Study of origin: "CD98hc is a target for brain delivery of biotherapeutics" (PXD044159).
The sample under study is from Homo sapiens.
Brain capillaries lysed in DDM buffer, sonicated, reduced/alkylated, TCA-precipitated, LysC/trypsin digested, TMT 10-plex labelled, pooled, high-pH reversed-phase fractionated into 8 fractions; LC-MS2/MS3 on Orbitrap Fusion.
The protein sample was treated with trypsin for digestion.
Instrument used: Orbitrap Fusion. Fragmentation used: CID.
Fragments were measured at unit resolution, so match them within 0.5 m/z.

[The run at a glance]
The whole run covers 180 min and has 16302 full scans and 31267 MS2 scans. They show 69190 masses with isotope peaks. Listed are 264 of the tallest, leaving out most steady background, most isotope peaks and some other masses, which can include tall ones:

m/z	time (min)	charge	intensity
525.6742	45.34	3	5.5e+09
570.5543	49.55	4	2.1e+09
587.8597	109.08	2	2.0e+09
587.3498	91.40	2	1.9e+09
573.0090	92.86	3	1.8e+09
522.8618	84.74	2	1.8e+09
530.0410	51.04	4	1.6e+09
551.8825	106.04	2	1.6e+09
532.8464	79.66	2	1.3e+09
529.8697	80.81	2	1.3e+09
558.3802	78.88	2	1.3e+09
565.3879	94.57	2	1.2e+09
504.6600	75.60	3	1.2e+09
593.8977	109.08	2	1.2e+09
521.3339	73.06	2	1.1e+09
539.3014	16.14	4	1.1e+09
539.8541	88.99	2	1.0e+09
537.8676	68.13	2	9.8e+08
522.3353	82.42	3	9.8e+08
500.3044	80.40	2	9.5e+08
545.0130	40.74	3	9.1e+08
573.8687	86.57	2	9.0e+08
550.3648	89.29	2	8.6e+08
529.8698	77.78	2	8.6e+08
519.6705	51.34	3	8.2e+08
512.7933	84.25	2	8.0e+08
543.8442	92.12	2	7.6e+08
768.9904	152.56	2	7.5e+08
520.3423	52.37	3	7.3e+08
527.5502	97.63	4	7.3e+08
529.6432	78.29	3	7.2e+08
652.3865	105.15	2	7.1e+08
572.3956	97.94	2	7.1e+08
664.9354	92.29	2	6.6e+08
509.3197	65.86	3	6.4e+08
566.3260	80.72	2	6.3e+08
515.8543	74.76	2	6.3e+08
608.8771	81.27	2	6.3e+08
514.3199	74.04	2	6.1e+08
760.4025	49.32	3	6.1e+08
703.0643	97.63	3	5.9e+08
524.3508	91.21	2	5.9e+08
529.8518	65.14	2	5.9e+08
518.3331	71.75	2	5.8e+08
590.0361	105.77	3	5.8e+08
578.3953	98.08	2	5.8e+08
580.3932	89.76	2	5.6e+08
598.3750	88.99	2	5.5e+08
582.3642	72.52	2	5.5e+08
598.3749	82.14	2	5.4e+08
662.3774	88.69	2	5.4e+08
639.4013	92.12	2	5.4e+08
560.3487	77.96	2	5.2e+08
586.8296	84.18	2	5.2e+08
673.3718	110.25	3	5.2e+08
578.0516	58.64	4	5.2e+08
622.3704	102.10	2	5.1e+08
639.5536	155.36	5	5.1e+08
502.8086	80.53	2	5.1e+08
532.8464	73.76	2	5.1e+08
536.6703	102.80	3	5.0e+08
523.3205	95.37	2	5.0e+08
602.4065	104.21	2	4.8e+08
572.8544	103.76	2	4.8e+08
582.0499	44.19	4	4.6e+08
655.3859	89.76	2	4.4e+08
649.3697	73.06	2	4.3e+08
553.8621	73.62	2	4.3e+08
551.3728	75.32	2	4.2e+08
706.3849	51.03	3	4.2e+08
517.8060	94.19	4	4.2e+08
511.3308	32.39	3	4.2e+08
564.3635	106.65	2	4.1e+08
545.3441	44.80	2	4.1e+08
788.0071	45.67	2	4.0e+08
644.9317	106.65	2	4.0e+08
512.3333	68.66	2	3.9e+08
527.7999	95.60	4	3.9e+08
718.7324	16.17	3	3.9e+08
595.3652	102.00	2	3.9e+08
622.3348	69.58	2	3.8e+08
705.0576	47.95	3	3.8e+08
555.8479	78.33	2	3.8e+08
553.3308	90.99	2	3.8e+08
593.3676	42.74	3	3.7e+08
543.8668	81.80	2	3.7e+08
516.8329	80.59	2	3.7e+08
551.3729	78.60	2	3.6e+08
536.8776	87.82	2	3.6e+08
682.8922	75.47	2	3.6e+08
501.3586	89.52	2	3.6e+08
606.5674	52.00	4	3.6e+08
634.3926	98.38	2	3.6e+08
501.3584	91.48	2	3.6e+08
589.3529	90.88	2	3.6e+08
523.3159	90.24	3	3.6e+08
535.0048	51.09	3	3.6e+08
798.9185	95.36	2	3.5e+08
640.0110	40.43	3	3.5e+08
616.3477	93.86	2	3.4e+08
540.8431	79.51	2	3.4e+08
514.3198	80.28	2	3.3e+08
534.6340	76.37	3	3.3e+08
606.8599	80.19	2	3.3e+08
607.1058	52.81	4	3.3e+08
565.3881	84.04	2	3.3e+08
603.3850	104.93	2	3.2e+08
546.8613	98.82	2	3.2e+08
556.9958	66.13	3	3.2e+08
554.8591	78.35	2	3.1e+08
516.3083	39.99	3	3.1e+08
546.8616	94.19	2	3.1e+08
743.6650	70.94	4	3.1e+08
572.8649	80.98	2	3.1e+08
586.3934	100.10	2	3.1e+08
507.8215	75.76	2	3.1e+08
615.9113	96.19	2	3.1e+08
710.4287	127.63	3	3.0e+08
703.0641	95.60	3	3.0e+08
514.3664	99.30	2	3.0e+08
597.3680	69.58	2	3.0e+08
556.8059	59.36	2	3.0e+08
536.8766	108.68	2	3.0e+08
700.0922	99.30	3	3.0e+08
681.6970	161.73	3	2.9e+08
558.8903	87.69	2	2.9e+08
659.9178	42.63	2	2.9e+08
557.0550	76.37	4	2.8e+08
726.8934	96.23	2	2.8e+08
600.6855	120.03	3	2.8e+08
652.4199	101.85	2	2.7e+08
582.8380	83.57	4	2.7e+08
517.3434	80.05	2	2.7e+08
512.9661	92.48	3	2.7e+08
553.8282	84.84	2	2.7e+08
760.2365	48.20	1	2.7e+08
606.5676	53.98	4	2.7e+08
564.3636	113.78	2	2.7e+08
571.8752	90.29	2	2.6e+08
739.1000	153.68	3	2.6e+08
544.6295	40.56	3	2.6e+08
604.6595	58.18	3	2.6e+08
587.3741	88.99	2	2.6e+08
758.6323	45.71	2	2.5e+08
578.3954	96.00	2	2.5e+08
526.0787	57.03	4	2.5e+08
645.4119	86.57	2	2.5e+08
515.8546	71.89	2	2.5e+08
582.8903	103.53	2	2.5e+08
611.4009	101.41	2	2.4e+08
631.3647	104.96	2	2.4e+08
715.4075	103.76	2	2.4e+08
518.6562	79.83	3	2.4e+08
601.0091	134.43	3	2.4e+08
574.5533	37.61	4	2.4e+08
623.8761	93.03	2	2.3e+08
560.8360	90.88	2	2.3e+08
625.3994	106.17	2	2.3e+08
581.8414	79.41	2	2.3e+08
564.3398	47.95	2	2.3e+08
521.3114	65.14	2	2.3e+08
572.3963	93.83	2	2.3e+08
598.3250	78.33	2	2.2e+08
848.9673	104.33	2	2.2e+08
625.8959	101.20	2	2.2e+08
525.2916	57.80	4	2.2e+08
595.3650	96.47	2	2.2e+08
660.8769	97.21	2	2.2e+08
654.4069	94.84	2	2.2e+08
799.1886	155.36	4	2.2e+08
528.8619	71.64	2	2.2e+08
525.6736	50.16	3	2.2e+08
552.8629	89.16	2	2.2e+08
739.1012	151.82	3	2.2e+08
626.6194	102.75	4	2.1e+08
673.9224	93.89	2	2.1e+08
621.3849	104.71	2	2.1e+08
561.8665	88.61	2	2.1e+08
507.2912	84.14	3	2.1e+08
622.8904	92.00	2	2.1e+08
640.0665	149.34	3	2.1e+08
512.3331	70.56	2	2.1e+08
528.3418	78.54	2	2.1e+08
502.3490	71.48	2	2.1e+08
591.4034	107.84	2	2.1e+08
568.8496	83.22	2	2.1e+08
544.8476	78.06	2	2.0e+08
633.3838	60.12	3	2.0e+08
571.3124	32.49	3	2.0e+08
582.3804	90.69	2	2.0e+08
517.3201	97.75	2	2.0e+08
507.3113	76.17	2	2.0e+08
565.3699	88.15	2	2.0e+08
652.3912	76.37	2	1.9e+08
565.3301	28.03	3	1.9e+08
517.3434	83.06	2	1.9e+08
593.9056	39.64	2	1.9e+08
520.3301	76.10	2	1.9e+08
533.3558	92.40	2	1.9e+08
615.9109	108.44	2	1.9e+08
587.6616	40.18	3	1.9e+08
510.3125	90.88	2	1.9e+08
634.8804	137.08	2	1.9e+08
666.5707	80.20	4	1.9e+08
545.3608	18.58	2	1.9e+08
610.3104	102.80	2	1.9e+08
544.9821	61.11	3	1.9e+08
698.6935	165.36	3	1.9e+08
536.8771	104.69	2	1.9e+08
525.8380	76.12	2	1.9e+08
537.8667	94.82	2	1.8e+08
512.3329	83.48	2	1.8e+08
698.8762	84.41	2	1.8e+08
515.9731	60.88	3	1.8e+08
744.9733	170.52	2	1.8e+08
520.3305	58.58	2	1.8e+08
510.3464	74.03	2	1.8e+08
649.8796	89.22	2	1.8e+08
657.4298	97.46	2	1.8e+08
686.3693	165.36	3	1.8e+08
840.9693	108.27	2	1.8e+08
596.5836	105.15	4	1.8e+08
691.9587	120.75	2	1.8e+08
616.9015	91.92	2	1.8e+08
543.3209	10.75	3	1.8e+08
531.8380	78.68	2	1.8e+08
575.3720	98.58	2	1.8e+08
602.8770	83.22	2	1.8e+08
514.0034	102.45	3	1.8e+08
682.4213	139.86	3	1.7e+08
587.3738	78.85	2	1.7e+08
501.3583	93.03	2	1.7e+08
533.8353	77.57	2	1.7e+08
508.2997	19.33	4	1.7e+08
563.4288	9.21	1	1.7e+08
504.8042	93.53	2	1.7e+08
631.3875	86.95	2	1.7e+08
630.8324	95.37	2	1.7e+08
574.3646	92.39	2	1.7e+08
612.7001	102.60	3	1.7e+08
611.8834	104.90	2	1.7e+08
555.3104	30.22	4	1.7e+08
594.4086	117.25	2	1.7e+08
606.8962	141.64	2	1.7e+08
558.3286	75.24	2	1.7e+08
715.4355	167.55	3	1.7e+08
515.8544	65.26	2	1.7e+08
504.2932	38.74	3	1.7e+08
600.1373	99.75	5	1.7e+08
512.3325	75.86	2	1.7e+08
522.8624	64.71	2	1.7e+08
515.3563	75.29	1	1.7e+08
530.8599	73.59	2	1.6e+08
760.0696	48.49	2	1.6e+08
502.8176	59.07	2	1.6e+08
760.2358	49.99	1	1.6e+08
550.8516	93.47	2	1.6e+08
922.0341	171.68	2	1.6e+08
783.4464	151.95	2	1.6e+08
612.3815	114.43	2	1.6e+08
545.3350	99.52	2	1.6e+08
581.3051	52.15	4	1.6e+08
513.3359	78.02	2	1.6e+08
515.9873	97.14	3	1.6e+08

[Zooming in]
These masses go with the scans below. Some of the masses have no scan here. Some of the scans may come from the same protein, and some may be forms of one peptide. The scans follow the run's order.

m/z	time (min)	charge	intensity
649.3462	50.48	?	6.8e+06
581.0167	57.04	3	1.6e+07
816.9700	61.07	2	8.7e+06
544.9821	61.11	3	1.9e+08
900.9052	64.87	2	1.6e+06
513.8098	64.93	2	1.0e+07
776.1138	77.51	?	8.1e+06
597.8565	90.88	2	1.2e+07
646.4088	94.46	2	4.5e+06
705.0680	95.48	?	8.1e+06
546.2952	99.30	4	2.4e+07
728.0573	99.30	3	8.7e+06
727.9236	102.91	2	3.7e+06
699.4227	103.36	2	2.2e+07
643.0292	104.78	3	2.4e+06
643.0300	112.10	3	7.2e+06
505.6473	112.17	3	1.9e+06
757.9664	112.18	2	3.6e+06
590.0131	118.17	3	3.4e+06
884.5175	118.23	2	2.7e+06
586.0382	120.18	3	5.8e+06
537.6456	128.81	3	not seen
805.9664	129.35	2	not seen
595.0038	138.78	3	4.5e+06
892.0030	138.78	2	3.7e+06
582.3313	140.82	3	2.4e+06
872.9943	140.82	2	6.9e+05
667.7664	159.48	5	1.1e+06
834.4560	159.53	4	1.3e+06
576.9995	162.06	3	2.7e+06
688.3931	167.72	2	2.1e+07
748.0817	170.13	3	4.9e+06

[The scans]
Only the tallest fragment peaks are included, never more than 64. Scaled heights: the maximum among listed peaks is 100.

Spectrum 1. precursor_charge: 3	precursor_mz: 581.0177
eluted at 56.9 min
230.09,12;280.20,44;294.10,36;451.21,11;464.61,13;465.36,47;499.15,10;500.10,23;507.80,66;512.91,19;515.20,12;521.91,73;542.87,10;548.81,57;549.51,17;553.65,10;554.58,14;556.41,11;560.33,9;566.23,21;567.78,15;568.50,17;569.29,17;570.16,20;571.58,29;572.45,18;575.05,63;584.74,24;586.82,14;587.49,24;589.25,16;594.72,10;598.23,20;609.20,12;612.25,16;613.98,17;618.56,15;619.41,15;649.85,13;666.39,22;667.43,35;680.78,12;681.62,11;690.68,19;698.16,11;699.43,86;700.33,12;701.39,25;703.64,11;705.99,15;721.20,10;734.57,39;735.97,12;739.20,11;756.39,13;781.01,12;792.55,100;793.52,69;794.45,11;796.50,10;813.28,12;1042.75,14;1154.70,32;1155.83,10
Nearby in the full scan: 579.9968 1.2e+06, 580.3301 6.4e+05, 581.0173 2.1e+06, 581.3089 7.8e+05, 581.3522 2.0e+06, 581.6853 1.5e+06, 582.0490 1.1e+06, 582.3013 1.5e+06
Possible peptides:
* (+229.16)-K(+229.16)PTGSLPSPSGVR 0.95
Peak assignments: 699.43 [y7], 521.91 [b6++], 575.05 [prec-H2O+++], 465.36 [b5++], 734.57 [b11++], 294.10 [b1++], 667.43 [b2-NH3], 1154.70 [y12], 587.49 [b1], 613.98 [b8++], 705.99 [b10++], 1042.75 [b6], 700.33 [y7 13C], 515.20 [y5], 1155.83 [y12 13C]

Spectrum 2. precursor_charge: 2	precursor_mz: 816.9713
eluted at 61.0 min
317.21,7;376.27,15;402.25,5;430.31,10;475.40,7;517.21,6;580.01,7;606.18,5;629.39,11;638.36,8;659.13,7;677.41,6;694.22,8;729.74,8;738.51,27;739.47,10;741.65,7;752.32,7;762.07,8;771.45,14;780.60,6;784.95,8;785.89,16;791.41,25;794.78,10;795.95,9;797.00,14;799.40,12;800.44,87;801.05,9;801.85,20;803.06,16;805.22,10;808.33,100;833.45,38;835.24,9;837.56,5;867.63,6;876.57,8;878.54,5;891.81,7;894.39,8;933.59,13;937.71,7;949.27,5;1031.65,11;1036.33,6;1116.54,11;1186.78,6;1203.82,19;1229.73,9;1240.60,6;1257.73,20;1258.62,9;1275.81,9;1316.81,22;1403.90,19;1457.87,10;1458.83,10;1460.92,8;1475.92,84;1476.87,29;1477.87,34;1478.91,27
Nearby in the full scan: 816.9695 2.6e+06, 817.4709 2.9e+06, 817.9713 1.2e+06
Possible peptides:
* (+229.16)-SLSC(+57.02)RPPMVK(+229.16) 0.99
Peak assignments: 808.33 [prec-H2O++], 800.44 [y5], 833.45 [b5], 1316.81 [y9], 1257.73 [b9], 1203.82 [y8], 376.27 [y1], 629.39 [b9++], 1116.54 [y7], 430.31 [b2], 1258.62 [b9 13C], 317.21 [b1], 475.40 [y2], 1240.60 [b9-NH3], 677.41 [b4], 517.21 [b3], 1186.78 [y8-NH3], 606.18 [y3], 402.25 [a2]

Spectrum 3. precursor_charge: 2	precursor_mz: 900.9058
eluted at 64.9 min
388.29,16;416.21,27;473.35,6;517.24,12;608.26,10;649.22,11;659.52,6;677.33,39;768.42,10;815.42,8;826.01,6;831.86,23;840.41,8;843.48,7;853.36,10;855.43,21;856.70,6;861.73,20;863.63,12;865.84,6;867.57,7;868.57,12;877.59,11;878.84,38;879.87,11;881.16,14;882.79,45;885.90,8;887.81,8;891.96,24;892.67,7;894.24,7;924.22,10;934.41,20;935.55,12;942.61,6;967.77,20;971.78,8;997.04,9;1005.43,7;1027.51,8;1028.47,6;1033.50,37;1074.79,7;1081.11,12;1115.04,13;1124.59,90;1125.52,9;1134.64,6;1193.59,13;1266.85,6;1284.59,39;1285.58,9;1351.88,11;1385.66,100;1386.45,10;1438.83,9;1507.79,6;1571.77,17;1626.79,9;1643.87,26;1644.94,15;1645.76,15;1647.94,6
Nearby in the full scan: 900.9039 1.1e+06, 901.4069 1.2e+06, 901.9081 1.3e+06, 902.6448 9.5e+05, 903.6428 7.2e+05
Possible peptides:
* (+229.16)-WTC(+57.02)PC(+57.02)VC(+57.02)TGSSTR 0.99
Peak assignments: 1385.66 [y12], 1124.59 [y10], 677.33 [b3], 1284.59 [y11], 1033.50 [b6], 416.21 [b1], 891.96 [prec-H2O++], 934.41 [b5], 388.29 [a1], 1193.59 [b7], 517.24 [b2], 935.55 [b5 13C], 649.22 [a3], 608.26 [y6], 768.42 [y7], 1125.52 [y10 13C], 1438.83 [b10], 1626.79 [b12], 1285.58 [y11 13C], 1027.51 [y9], 1005.43 [a6], 867.57 [y8], 1028.47 [y9 13C], 659.52 [b3-H2O], 1507.79 [b11-H2O]

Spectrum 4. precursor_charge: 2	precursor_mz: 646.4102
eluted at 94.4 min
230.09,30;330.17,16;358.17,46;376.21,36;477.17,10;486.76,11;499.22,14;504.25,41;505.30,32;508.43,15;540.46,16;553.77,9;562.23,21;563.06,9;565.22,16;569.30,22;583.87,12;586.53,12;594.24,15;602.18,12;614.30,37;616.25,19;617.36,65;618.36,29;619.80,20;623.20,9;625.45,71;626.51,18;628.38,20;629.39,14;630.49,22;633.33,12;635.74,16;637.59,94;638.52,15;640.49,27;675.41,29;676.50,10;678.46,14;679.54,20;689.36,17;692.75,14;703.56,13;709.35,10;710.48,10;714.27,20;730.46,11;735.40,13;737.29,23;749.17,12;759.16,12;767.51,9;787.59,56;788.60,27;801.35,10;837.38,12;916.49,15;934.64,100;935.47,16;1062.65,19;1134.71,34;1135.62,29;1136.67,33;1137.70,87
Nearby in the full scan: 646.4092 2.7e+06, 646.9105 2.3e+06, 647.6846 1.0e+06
Possible peptides:
* (+229.16)-QFGIIQK(+229.16) 0.99
Peak assignments: 934.64 [y6], 637.59 [prec-H2O++], 617.36 [y3], 787.59 [y5], 358.17 [b1], 504.25 [y2], 376.21 [y1], 618.36 [y3 13C], 675.41 [b4], 562.23 [b3], 330.17 [a1], 935.47 [y6 13C], 916.49 [b6], 730.46 [y4], 477.17 [a2], 676.50 [b4 13C], 563.06 [b3 13C]

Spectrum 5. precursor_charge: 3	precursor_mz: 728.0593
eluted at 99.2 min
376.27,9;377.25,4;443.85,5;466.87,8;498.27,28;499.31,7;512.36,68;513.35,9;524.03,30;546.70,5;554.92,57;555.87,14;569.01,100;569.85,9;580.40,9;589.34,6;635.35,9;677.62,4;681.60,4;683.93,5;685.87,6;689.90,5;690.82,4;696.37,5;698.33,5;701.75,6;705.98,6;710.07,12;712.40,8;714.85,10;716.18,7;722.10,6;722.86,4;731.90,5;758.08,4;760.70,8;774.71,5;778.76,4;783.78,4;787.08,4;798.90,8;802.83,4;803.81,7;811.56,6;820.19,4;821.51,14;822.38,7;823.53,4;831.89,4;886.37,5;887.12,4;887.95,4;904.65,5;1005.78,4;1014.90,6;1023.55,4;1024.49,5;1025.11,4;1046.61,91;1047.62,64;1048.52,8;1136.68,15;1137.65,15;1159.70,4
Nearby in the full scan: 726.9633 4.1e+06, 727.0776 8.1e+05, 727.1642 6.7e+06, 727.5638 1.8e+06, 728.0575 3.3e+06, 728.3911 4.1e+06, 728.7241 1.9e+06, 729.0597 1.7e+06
Possible peptides:
* (+229.16)-FVIHC(+57.02)HIPQWGSDK(+229.16) 0.99
Peak assignments: 569.01 [b7++], 1046.61 [y7], 512.36 [b6++], 1047.62 [y7 13C], 524.03 [y7++], 1136.68 [b7], 821.51 [y5], 376.27 [y1], 635.35 [y4], 580.40 [y8++], 822.38 [y5 13C], 681.60 [b9++], 1159.70 [y8], 1023.55 [b6]

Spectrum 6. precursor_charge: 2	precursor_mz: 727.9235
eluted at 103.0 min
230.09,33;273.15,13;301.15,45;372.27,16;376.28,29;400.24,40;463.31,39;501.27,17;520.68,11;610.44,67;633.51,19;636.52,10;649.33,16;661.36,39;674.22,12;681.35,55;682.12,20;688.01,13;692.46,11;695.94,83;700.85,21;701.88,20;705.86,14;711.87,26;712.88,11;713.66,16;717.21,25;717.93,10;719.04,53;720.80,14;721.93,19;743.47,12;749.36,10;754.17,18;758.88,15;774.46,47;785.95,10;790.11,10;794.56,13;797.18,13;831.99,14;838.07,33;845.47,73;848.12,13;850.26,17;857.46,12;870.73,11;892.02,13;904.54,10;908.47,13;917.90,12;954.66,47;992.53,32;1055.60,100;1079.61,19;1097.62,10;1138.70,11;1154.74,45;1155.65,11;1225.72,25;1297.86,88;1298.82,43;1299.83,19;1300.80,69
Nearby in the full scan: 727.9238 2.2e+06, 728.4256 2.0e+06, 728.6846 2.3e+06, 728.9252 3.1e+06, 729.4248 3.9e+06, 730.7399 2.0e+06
Possible peptides:
* (+229.16)-AVTC(+57.02)IAFSK(+229.16) 0.99
Peak assignments: 1055.60 [y7], 845.47 [b6], 610.44 [y3], 681.35 [y4], 719.04 [prec-H2O++], 774.46 [b5], 954.66 [y6], 301.15 [b1], 1154.74 [y8], 400.24 [b2], 463.31 [y2], 661.36 [b4], 992.53 [b7], 376.28 [y1], 1079.61 [b8], 501.27 [b3], 372.27 [a2], 273.15 [a1], 794.56 [y5], 1155.65 [y8 13C]

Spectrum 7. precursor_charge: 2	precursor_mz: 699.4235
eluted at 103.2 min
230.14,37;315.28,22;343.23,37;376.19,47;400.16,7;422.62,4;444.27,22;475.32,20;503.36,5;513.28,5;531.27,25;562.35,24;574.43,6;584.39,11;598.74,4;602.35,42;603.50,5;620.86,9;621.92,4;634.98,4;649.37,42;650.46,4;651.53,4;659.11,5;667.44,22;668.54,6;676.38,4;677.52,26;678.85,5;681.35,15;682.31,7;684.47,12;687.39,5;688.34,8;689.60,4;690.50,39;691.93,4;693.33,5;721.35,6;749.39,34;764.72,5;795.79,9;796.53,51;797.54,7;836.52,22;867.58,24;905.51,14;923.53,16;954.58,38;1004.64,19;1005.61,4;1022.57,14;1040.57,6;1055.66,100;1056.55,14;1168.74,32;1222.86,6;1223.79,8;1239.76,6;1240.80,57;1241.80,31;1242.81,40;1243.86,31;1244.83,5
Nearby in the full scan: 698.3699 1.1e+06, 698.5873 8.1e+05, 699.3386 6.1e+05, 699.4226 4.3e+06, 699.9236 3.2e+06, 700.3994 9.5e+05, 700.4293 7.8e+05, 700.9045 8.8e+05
Possible peptides:
* (+229.16)-ITSAFSSVK(+229.16) 0.99
Peak assignments: 1055.66 [y8], 796.53 [y5], 376.19 [y1], 649.37 [y4], 602.35 [b4], 690.50 [prec-H2O++], 954.58 [y7], 343.23 [b1], 749.39 [b5], 531.27 [b3], 867.58 [y6], 562.35 [y3], 444.27 [b2], 836.52 [b6], 315.28 [a1], 475.32 [y2], 1004.64 [b8-H2O], 923.53 [b7], 1056.55 [y8 13C], 905.51 [b7-H2O], 1022.57 [b8], 584.39 [b4-H2O], 797.54 [y5 13C], 721.35 [a5], 574.43 [a4], 513.28 [b3-H2O], 603.50 [b4 13C], 503.36 [a3], 650.46 [y4 13C], 1005.61 [b8-H2O 13C]

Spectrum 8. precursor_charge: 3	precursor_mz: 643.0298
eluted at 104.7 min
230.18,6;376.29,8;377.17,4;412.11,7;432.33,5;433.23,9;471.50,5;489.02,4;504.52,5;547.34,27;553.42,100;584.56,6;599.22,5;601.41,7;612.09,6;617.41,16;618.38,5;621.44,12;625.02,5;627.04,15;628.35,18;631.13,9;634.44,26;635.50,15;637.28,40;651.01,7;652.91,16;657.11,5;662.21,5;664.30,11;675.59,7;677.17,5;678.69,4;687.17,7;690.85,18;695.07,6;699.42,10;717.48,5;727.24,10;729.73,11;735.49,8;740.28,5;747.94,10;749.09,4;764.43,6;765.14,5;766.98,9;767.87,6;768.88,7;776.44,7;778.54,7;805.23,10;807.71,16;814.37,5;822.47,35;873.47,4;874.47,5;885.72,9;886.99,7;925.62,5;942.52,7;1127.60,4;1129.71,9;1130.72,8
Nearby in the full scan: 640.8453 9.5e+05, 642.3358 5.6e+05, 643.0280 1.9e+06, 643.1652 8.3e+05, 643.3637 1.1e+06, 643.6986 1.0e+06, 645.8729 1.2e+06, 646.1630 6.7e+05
Possible peptides:
* (+229.16)-RSFSIIGDFQNGK(+229.16) 0.90
Peak assignments: 553.42 [b8++], 637.28 [prec-H2O+++], 822.47 [y5], 547.34 [y3], 690.85 [b10++], 627.04 [b9++], 747.94 [b11++], 433.23 [y2], 376.29 [y1], 675.59 [y4], 776.44 [b12++]

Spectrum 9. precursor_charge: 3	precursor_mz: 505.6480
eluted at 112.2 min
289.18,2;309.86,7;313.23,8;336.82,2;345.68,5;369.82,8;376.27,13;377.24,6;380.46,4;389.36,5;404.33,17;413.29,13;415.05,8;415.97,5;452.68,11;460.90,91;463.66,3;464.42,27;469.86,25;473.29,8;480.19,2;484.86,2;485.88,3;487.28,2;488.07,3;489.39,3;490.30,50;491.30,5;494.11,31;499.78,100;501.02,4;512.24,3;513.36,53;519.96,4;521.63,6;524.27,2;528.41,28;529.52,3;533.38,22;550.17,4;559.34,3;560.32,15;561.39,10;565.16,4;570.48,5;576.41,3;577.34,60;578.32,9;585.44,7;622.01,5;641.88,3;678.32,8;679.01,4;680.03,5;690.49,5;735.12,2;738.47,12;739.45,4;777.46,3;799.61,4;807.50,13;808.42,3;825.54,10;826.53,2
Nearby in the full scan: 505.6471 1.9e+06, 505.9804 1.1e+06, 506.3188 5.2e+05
Possible peptides:
* (+229.16)-GAGLPLSLSNK(+229.16) 0.99
Peak assignments: 499.78 [prec-H2O+++], 460.90 [b8-H2O++], 577.34 [y3], 513.36 [b9++], 490.30 [y2], 494.11 [y7++], 528.41 [b4], 469.86 [b8++], 404.33 [b7-H2O++], 560.32 [y3-NH3], 413.29 [b7++], 807.50 [b7-H2O], 376.27 [y1], 738.47 [b6], 825.54 [b7], 578.32 [y3 13C], 473.29 [y2-NH3], 313.23 [b5++], 389.36 [y5++], 690.49 [y4], 491.30 [y2 13C], 739.45 [b6 13C], 559.34 [y3-H2O], 777.46 [y5], 529.52 [b4 13C], 808.42 [b7-H2O 13C], 826.53 [b7 13C]

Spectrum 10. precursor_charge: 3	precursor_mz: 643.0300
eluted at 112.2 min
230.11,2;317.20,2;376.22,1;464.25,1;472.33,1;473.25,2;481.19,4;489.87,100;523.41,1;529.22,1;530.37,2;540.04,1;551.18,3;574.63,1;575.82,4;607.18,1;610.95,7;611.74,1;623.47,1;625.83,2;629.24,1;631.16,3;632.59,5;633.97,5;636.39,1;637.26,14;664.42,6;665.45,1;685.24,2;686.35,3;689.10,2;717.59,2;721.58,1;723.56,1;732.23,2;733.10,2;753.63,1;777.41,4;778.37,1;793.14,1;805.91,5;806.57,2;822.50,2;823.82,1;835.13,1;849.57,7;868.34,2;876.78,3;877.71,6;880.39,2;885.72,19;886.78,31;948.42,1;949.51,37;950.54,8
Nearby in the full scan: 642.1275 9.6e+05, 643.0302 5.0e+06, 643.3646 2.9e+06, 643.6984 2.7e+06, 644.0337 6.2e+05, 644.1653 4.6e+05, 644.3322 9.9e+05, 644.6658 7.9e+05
Possible peptides:
* (+229.16)-SFSIIGDFQNGK(+229.16)R 0.99
Peak assignments: 489.87 [y6++], 949.51 [b7], 637.26 [prec-H2O+++], 950.54 [b7 13C], 664.42 [b4], 805.91 [y12++], 632.59 [y9++], 777.41 [b5], 575.82 [y8++], 551.18 [b3], 686.35 [y4-NH3], 689.10 [y10++], 778.37 [b5 13C], 665.45 [b4 13C]

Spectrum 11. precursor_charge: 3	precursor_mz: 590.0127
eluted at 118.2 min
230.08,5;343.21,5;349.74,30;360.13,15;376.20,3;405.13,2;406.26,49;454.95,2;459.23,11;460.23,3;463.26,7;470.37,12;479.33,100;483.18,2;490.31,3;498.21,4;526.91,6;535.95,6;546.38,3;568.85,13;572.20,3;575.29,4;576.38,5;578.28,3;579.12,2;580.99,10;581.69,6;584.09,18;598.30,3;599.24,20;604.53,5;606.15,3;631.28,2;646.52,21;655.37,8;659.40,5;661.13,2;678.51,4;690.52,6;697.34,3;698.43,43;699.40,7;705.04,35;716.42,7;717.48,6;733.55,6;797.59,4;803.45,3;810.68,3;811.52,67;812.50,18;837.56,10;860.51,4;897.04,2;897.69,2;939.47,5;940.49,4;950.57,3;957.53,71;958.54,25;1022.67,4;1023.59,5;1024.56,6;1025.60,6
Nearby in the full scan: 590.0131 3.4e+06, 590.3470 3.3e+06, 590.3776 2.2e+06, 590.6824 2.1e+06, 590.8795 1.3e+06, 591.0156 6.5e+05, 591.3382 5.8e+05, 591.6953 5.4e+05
Possible peptides:
* (+229.16)-GVVNVLPGSGSLVGQR 0.99
Peak assignments: 479.33 [y10++], 957.53 [y10], 811.52 [b6], 406.26 [b6++], 698.43 [b5], 705.04 [b13++], 349.74 [b5++], 958.54 [y10 13C], 646.52 [b12-H2O++], 599.24 [b4 or b11++], 584.09 [prec-H2O+++], 812.50 [b6 13C], 360.13 [y3], 470.37 [y10-H2O++], 459.23 [y4], 655.37 [b12++], 716.42 [y7], 535.95 [y11++], 343.21 [y3-NH3], 939.47 [y10-H2O], 659.40 [y6], 797.59 [b15++], 860.51 [y9], 803.45 [y8], 460.23 [y4 13C]

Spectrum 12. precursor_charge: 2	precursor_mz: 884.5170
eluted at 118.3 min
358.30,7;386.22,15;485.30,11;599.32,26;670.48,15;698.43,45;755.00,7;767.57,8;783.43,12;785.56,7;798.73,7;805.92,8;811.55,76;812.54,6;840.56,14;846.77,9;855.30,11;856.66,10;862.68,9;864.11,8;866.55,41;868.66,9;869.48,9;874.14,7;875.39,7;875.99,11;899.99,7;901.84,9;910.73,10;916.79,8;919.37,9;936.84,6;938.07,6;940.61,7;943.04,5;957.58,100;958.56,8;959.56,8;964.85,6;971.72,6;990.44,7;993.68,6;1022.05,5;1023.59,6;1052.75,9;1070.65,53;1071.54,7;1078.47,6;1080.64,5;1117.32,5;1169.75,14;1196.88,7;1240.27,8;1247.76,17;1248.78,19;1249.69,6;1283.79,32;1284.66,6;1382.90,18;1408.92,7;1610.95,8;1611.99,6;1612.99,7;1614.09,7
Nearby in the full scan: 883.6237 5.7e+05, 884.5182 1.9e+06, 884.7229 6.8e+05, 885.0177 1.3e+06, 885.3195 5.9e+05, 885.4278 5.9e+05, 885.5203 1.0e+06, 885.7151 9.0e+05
Same neutral mass as scan 11, at another charge and at about the same time. Recurring here: scan 11's b5, b6 and y10.
Possible peptides:
* (+229.16)-GVVNVLPGSGSLVGQR 0.99
Peak assignments: 957.58 [y10], 811.55 [b6], 1070.65 [y11], 698.43 [b5], 1283.79 [y13], 599.32 [b4], 1382.90 [y14], 386.22 [b2], 670.48 [a5], 1169.75 [y12], 485.30 [b3], 1052.75 [b9], 958.56 [y10 13C], 785.56 [y8-H2O], 940.61 [y10-NH3], 1071.54 [y11 13C], 1408.92 [b13], 358.30 [a2], 812.54 [b6 13C], 1284.66 [y13 13C]

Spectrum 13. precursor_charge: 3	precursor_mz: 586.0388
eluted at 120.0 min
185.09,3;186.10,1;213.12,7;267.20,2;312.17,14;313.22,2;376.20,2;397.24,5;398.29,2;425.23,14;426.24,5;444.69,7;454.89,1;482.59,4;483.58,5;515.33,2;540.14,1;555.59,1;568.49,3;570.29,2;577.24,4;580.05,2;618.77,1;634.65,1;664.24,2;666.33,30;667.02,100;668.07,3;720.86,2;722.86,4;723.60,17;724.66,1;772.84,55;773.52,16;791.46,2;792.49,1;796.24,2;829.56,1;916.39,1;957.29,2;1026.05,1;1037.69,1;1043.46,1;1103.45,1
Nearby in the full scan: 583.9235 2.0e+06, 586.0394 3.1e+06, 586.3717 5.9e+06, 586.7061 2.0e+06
Possible peptides:
* VIVIPVGIGPHANLK(+229.16) 0.99
Peak assignments: 772.84 [y13++], 666.33 [y11++], 773.52 [b8-H2O], 425.23 [b4], 312.17 [b3], 444.69 [y11+++], 213.12 [b2], 397.24 [a4], 426.24 [b4 13C], 722.86 [y12++], 577.24 [b12++], 185.09 [a2], 791.46 [b8], 792.49 [b8 13C]

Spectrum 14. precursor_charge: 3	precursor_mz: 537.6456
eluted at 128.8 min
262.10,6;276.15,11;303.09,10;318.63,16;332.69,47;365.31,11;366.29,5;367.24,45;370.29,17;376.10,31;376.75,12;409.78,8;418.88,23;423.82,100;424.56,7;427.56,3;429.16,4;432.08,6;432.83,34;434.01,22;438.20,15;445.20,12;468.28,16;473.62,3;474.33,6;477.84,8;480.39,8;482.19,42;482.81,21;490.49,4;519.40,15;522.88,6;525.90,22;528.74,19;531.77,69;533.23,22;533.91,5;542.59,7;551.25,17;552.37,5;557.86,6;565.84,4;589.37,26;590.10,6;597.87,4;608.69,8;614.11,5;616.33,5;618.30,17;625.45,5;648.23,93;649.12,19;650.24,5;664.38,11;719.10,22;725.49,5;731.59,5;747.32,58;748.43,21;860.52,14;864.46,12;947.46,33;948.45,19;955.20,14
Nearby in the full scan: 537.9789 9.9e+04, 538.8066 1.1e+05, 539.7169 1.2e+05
Possible peptides:
* (+229.16)-AHLLSLVDVMQR 0.99
Peak assignments: 423.82 [b6-H2O++], 648.23 [y5], 531.77 [prec-H2O+++], 747.32 [y6], 332.69 [b4++], 482.19 [b7++], 432.83 [b6++], 947.46 [y8], 376.10 [b5++], 589.37 [b9++], 719.10 [b11++], 533.23 [y4], 748.43 [y6 13C], 948.45 [y8 13C], 649.12 [y5 13C], 551.25 [b3], 438.20 [b2], 860.52 [y7], 864.46 [b6], 276.15 [b3++], 664.38 [b4], 365.31 [y6-H2O++], 303.09 [y2], 474.33 [y8++], 552.37 [b3 13C]

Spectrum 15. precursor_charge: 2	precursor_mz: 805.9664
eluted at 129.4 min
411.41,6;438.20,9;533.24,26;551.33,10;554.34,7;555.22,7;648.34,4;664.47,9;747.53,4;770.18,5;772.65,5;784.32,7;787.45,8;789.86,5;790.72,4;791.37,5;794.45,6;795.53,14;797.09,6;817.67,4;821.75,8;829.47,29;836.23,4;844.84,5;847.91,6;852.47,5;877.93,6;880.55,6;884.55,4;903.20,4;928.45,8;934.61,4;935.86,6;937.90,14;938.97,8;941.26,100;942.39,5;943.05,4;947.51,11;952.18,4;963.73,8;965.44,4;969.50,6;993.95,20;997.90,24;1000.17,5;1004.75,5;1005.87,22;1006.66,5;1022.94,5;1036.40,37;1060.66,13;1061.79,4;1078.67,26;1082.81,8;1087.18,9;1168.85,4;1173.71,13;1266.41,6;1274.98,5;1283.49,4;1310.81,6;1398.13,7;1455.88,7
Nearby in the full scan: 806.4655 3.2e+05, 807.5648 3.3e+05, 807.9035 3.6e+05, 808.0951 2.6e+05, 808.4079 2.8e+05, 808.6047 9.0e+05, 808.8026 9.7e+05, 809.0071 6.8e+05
Same neutral mass as scan 14, in a different charge state. The peaks in common include that scan's b2, b3, b4, y4, y5, y6 and y8.
Possible peptides:
* (+229.16)-AHLLSLVDVMQR 0.99
Peak assignments: 533.24 [y4], 1078.67 [b8], 1060.66 [y9 or b8-H2O], 1173.71 [y10], 947.51 [y8], 551.33 [b3], 664.47 [b4], 438.20 [b2], 963.73 [b7], 1310.81 [y11], 797.09 [prec-H2O++], 747.53 [y6], 648.34 [y5]

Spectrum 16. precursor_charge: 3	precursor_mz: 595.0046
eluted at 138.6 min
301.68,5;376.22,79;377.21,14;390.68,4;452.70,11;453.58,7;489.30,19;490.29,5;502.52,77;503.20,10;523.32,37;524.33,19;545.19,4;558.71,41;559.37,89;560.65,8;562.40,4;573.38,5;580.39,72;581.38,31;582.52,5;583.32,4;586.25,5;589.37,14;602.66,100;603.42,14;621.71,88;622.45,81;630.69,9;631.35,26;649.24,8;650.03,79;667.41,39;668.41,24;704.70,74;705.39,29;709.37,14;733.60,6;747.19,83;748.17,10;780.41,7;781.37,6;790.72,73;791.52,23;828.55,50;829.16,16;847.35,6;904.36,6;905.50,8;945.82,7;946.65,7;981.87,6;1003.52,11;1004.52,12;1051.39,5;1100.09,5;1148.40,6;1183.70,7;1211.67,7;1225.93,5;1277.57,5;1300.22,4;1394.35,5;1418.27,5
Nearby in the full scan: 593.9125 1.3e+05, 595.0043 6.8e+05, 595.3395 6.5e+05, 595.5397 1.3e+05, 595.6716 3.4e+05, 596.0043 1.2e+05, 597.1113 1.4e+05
Possible peptides:
* (+229.16)-C(+57.02)MVQVGVISGFK(+229.16) 0.99
Peak assignments: 602.66 [b9++], 376.22 [y1], 502.52 [b7++], 704.70 [b11++], 580.39 [y3], 558.71 [b8++], 667.41 [y4], 523.32 [y2], 581.38 [y3 13C], 589.37 [prec-H2O+++], 377.21 [y1 13C], 452.70 [b6++], 1003.52 [b7], 503.20 [b2-H2O], 630.69 [b10++], 780.41 [y5], 904.36 [b6], 847.35 [b5], 573.38 [y9-H2O++], 562.40 [y3-H2O], 390.68 [y5++]

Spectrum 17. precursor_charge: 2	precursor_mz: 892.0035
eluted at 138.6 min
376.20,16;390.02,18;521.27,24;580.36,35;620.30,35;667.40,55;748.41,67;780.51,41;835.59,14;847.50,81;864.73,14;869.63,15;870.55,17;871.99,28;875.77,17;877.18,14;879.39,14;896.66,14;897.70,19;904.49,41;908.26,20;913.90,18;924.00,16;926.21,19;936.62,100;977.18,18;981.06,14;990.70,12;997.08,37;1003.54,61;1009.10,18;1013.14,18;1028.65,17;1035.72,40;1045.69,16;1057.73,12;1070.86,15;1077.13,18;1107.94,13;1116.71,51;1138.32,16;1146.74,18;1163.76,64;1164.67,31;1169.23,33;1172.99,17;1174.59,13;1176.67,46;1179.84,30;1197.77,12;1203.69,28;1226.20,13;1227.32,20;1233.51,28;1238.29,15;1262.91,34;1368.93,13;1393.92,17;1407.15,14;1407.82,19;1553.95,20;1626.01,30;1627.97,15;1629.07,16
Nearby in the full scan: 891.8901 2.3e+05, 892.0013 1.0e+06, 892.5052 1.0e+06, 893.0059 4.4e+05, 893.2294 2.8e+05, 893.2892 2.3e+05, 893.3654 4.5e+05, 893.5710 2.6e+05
Same neutral mass as scan 16, in a different charge state and at about the same time. The peaks in common include scan 16's b5, b6, b7, y1, y3, y4 and y5.
Possible peptides:
* (+229.16)-C(+57.02)MVQVGVISGFK(+229.16) 0.99
Peak assignments: 936.62 [y7], 847.50 [b5], 748.41 [b4], 1163.76 [y9], 1003.54 [b7], 667.40 [y4], 1116.71 [b8], 904.49 [b6], 780.51 [y5], 1035.72 [y8], 580.36 [y3], 620.30 [b3], 1262.91 [y10], 1164.67 [y9 13C], 1203.69 [b9], 521.27 [b2], 1407.82 [b11], 1146.74 [y9-NH3], 1393.92 [y11], 376.20 [y1]

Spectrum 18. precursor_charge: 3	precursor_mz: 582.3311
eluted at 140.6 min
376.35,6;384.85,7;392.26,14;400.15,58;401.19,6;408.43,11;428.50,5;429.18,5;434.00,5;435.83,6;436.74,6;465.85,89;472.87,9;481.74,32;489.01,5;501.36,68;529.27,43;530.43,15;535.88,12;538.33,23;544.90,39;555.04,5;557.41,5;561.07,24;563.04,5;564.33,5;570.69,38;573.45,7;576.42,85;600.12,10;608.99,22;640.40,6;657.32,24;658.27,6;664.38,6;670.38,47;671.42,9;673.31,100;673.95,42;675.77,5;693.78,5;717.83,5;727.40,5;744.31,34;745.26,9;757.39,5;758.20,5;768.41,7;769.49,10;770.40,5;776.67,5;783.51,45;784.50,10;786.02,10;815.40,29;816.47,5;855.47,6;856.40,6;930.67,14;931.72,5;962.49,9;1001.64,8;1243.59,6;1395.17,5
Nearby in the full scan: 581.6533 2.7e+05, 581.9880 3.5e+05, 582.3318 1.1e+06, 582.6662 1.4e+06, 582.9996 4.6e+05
Possible peptides:
* (+229.16)-ITLLLM(+15.99)ASQEPQR 0.99
Peak assignments: 673.31 [b10++], 465.85 [b6++], 576.42 [prec-H2O+++], 501.36 [b7++], 400.15 [y3], 670.38 [b4], 783.51 [b5], 529.27 [y4], 544.90 [b8++], 744.31 [y6], 481.74 [y8++], 815.40 [y7], 657.32 [y5], 538.33 [y9++], 608.99 [b9++], 530.43 [y4 13C], 930.67 [b6], 392.26 [b5++], 535.88 [b8-H2O++], 408.43 [y7++], 784.50 [b5 13C], 786.02 [b12++], 600.12 [b9-H2O++], 745.26 [y6 13C], 671.42 [b4 13C], 962.49 [y8], 472.87 [y8-H2O++], 1001.64 [b7], 664.38 [b10-H2O++], 658.27 [y5 13C], 401.19 [y3 13C], 557.41 [b3], 816.47 [y7 13C], 931.72 [b6 13C]

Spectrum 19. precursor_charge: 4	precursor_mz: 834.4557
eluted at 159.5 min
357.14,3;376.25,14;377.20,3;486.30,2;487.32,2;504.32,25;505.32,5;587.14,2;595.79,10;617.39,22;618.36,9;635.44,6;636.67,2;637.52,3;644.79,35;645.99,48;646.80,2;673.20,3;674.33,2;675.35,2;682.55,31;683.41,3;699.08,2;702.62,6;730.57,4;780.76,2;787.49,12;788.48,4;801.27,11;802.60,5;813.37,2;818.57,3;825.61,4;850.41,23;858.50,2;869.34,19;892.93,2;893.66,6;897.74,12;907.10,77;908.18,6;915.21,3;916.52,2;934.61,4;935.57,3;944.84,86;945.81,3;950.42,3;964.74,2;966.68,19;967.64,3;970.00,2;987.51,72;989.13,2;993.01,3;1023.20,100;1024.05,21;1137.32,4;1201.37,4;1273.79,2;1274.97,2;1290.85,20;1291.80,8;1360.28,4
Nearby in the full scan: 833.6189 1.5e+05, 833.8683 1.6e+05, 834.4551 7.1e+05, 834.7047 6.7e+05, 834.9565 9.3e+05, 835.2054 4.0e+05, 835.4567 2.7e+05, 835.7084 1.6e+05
Relative to scan 4, the neutral mass is about 2042.99 Da heavier. Recurring here: scan 4's y1, y2, y3, y4, y5 and y6.
Possible peptides:
* (+229.16)-K(+229.16)VEAAHC(+57.02)AAC(+57.02)DLFIPMQFGIIQK(+229.16) 0.99
Peak assignments: 1023.20 [b14++], 944.84 [b21+++], 907.10 [b20+++], 987.51 [b22+++], 645.99 [y9++], 644.79 [b13+++], 682.55 [b14+++], 504.32 [y2], 850.41 [b18+++], 617.39 [y3], 1290.85 [y9], 869.34 [b19+++], 966.68 [b13++], 376.25 [y1], 787.49 [y5], 801.27 [b17+++], 595.79 [b12+++], 618.36 [y3 13C], 1291.80 [y9 13C], 505.32 [y2 13C], 788.48 [y5 13C], 730.57 [y4], 934.61 [y6], 377.20 [y1 13C], 487.32 [y2-NH3]

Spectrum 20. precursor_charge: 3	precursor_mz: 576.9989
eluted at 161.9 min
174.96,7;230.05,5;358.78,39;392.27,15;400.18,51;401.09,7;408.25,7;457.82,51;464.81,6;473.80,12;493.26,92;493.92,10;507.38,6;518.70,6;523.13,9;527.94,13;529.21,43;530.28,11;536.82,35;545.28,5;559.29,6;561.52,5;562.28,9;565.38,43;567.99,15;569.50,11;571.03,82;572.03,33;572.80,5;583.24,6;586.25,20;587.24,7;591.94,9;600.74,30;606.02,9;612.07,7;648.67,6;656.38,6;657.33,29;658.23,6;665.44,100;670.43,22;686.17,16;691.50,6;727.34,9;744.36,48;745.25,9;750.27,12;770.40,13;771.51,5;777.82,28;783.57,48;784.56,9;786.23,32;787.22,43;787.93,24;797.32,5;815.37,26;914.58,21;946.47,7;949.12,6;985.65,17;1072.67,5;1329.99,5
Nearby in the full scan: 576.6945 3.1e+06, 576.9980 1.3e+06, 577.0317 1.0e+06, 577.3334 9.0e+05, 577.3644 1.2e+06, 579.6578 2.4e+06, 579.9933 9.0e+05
Against scan 18, the neutral mass is about 16.00 Da lighter. The peaks in common include that scan's b5, b5++, y3, y4, y5, y6, y7 and y7++. Moved by the same mass, divided by the ion's charge: that scan's b6 to 914.58, b6++ to 457.82, b7 to 985.65, b7++ to 493.26, b8++ to 536.82.
Possible peptides:
* (+229.16)-ITLLLMASQEPQR 0.99
Peak assignments: 665.44 [b10++], 493.26 [b7++], 571.03 [prec-H2O+++], 400.18 [y3], 457.82 [b6++], 744.36 [y6], 783.57 [b5], 529.21 [y4], 536.82 [b8++], 600.74 [b9++], 657.33 [y5], 777.82 [b12++], 815.37 [y7], 670.43 [b4], 914.58 [b6], 985.65 [b7], 392.27 [b5++], 527.94 [b8-H2O++], 473.80 [y8++], 745.25 [y6 13C], 591.94 [b9-H2O++], 727.34 [y6-NH3], 784.56 [b5 13C], 401.09 [y3 13C], 408.25 [y7++], 946.47 [y8], 174.96 [y1], 464.81 [y8-H2O++], 658.23 [y5 13C], 656.38 [b10-H2O++], 797.32 [y7-H2O], 1072.67 [b8]

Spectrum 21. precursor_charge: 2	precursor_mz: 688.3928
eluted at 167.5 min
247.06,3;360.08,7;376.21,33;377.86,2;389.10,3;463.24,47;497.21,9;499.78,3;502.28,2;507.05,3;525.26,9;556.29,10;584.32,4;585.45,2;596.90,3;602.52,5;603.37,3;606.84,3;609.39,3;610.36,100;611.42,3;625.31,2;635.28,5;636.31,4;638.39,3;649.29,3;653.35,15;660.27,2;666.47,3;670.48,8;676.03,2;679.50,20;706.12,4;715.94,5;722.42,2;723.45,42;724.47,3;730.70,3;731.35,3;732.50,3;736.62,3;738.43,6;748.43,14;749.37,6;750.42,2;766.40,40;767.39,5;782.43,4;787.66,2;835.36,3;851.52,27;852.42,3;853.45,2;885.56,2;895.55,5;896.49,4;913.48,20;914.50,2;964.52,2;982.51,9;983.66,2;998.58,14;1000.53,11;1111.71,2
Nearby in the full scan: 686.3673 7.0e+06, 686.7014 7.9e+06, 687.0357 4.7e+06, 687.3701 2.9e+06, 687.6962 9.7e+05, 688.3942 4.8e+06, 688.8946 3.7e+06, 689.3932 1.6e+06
Possible peptides:
* YTLFQIFSK(+229.16) 0.99
Peak assignments: 610.36 [y3], 463.24 [y2], 723.45 [y4], 766.40 [b6], 376.21 [y1], 851.52 [y5], 913.48 [b7], 679.50 [prec-H2O++], 653.35 [b5], 748.43 [b6-H2O], 998.58 [y6], 1000.53 [b8], 556.29 [y7++], 982.51 [b8-H2O], 497.21 [a4], 525.26 [b4], 738.43 [a6], 767.39 [b6 13C], 635.28 [b5-H2O], 895.55 [b7-H2O], 611.42 [y3 13C], 724.47 [y4 13C], 499.78 [y6++], 247.06 [b2-H2O], 852.42 [y5 13C], 606.84 [y8++], 983.66 [b8-H2O 13C], 1111.71 [y7], 914.50 [b7 13C], 625.31 [a5]

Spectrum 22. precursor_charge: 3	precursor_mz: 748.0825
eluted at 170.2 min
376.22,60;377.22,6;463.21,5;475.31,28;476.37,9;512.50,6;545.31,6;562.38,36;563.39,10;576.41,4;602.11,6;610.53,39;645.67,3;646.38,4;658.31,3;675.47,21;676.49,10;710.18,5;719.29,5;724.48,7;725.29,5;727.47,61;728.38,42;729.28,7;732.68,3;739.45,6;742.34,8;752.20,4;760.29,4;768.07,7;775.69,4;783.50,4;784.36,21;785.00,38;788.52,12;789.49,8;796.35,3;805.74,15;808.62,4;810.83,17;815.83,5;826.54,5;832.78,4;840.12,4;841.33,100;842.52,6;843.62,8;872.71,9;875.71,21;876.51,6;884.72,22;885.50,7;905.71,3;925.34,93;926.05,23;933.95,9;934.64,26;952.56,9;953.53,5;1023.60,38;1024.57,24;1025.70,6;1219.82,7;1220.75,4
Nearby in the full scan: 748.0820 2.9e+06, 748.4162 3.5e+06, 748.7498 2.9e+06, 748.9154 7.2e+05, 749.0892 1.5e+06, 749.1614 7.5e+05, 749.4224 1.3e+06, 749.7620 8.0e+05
Possible peptides:
* (+229.16)-VMYTPMAPGNYLISVK(+229.16) 0.99
Peak assignments: 841.33 [b13++], 925.34 [b15-H2O++], 376.22 [y1], 610.53 [y9++], 1023.60 [b7], 562.38 [y3], 475.31 [y2], 1024.57 [b7 13C], 884.72 [b14++], 675.47 [y4], 784.36 [b12++], 875.71 [b14-H2O++], 810.83 [y13++], 788.52 [y5], 676.49 [y4 13C], 563.39 [y3 13C], 952.56 [b6], 933.95 [b15++], 476.37 [y2 13C], 724.48 [b4], 1219.82 [y9], 377.22 [y1 13C], 545.31 [y3-NH3], 953.53 [b6 13C], 1220.75 [y9 13C]

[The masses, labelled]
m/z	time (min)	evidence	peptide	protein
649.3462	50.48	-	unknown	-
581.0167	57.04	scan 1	(+229.16)-K(+229.16)PTGSLPSPSGVR	EML1
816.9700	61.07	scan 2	(+229.16)-SLSC(+57.02)RPPMVK(+229.16)	VWF
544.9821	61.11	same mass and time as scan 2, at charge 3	(+229.16)-SLSC(+57.02)RPPMVK(+229.16)	VWF
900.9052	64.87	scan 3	(+229.16)-WTC(+57.02)PC(+57.02)VC(+57.02)TGSSTR	VWF
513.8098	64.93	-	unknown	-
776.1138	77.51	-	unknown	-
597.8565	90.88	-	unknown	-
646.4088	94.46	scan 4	(+229.16)-QFGIIQK(+229.16)	AKAP8L
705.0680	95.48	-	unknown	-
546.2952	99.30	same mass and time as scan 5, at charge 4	(+229.16)-FVIHC(+57.02)HIPQWGSDK(+229.16)	MACROH2A2
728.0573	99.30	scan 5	(+229.16)-FVIHC(+57.02)HIPQWGSDK(+229.16)	MACROH2A2
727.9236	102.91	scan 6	(+229.16)-AVTC(+57.02)IAFSK(+229.16)	EML1
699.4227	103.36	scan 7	(+229.16)-ITSAFSSVK(+229.16)	JCAD
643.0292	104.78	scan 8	(+229.16)-RSFSIIGDFQNGK(+229.16)	VWF
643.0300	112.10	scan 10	(+229.16)-SFSIIGDFQNGK(+229.16)R	VWF
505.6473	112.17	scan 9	(+229.16)-GAGLPLSLSNK(+229.16)	JCAD
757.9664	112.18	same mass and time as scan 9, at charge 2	(+229.16)-GAGLPLSLSNK(+229.16)	JCAD
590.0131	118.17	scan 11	(+229.16)-GVVNVLPGSGSLVGQR	ALDH1L1
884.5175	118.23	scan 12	(+229.16)-GVVNVLPGSGSLVGQR	ALDH1L1
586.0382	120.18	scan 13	VIVIPVGIGPHANLK(+229.16)	VWF
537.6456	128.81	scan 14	(+229.16)-AHLLSLVDVMQR	VWF
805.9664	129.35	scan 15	(+229.16)-AHLLSLVDVMQR	VWF
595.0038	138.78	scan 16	(+229.16)-C(+57.02)MVQVGVISGFK(+229.16)	VWF
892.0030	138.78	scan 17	(+229.16)-C(+57.02)MVQVGVISGFK(+229.16)	VWF
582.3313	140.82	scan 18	(+229.16)-ITLLLM(+15.99)ASQEPQR	VWF
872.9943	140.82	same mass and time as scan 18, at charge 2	(+229.16)-ITLLLM(+15.99)ASQEPQR	VWF
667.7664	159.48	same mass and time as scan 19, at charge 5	(+229.16)-K(+229.16)VEAAHC(+57.02)AAC(+57.02)DLFIPMQFGIIQK(+229.16)	AKAP8L
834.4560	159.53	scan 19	(+229.16)-K(+229.16)VEAAHC(+57.02)AAC(+57.02)DLFIPMQFGIIQK(+229.16)	AKAP8L
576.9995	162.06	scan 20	(+229.16)-ITLLLMASQEPQR	VWF
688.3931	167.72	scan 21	YTLFQIFSK(+229.16)	VWF
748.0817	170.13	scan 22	(+229.16)-VMYTPMAPGNYLISVK(+229.16)	FLNB

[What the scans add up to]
- Scans 1 and 6: 2 peptides of Echinoderm microtubule-associated protein-like 1 (EML1, O00423). These scans cover residues 106-118 and 327-335 of its 815 residues.
- Scans 2, 3, 8, 10, 13, 14, 15, 16, 17, 18, 20 and 21: 9 peptides of von Willebrand factor (VWF, P04275). These scans cover residues 68-81, 764-773, 1363-1371, 1380-1392, 1409-1423, 1752-1763, 1944-1956 and 2605-2616 of its 2813 residues.
- Scans 4 and 19: 2 peptides of A-kinase anchor protein 8-like (AKAP8L, Q9ULX6). These scans cover residues 478-500 of its 646 residues.
- Scans 7 and 9: 2 peptides of Junctional cadherin 5-associated protein (JCAD, Q9P266). These scans cover residues 1005-1013 and 1029-1039 of its 1359 residues.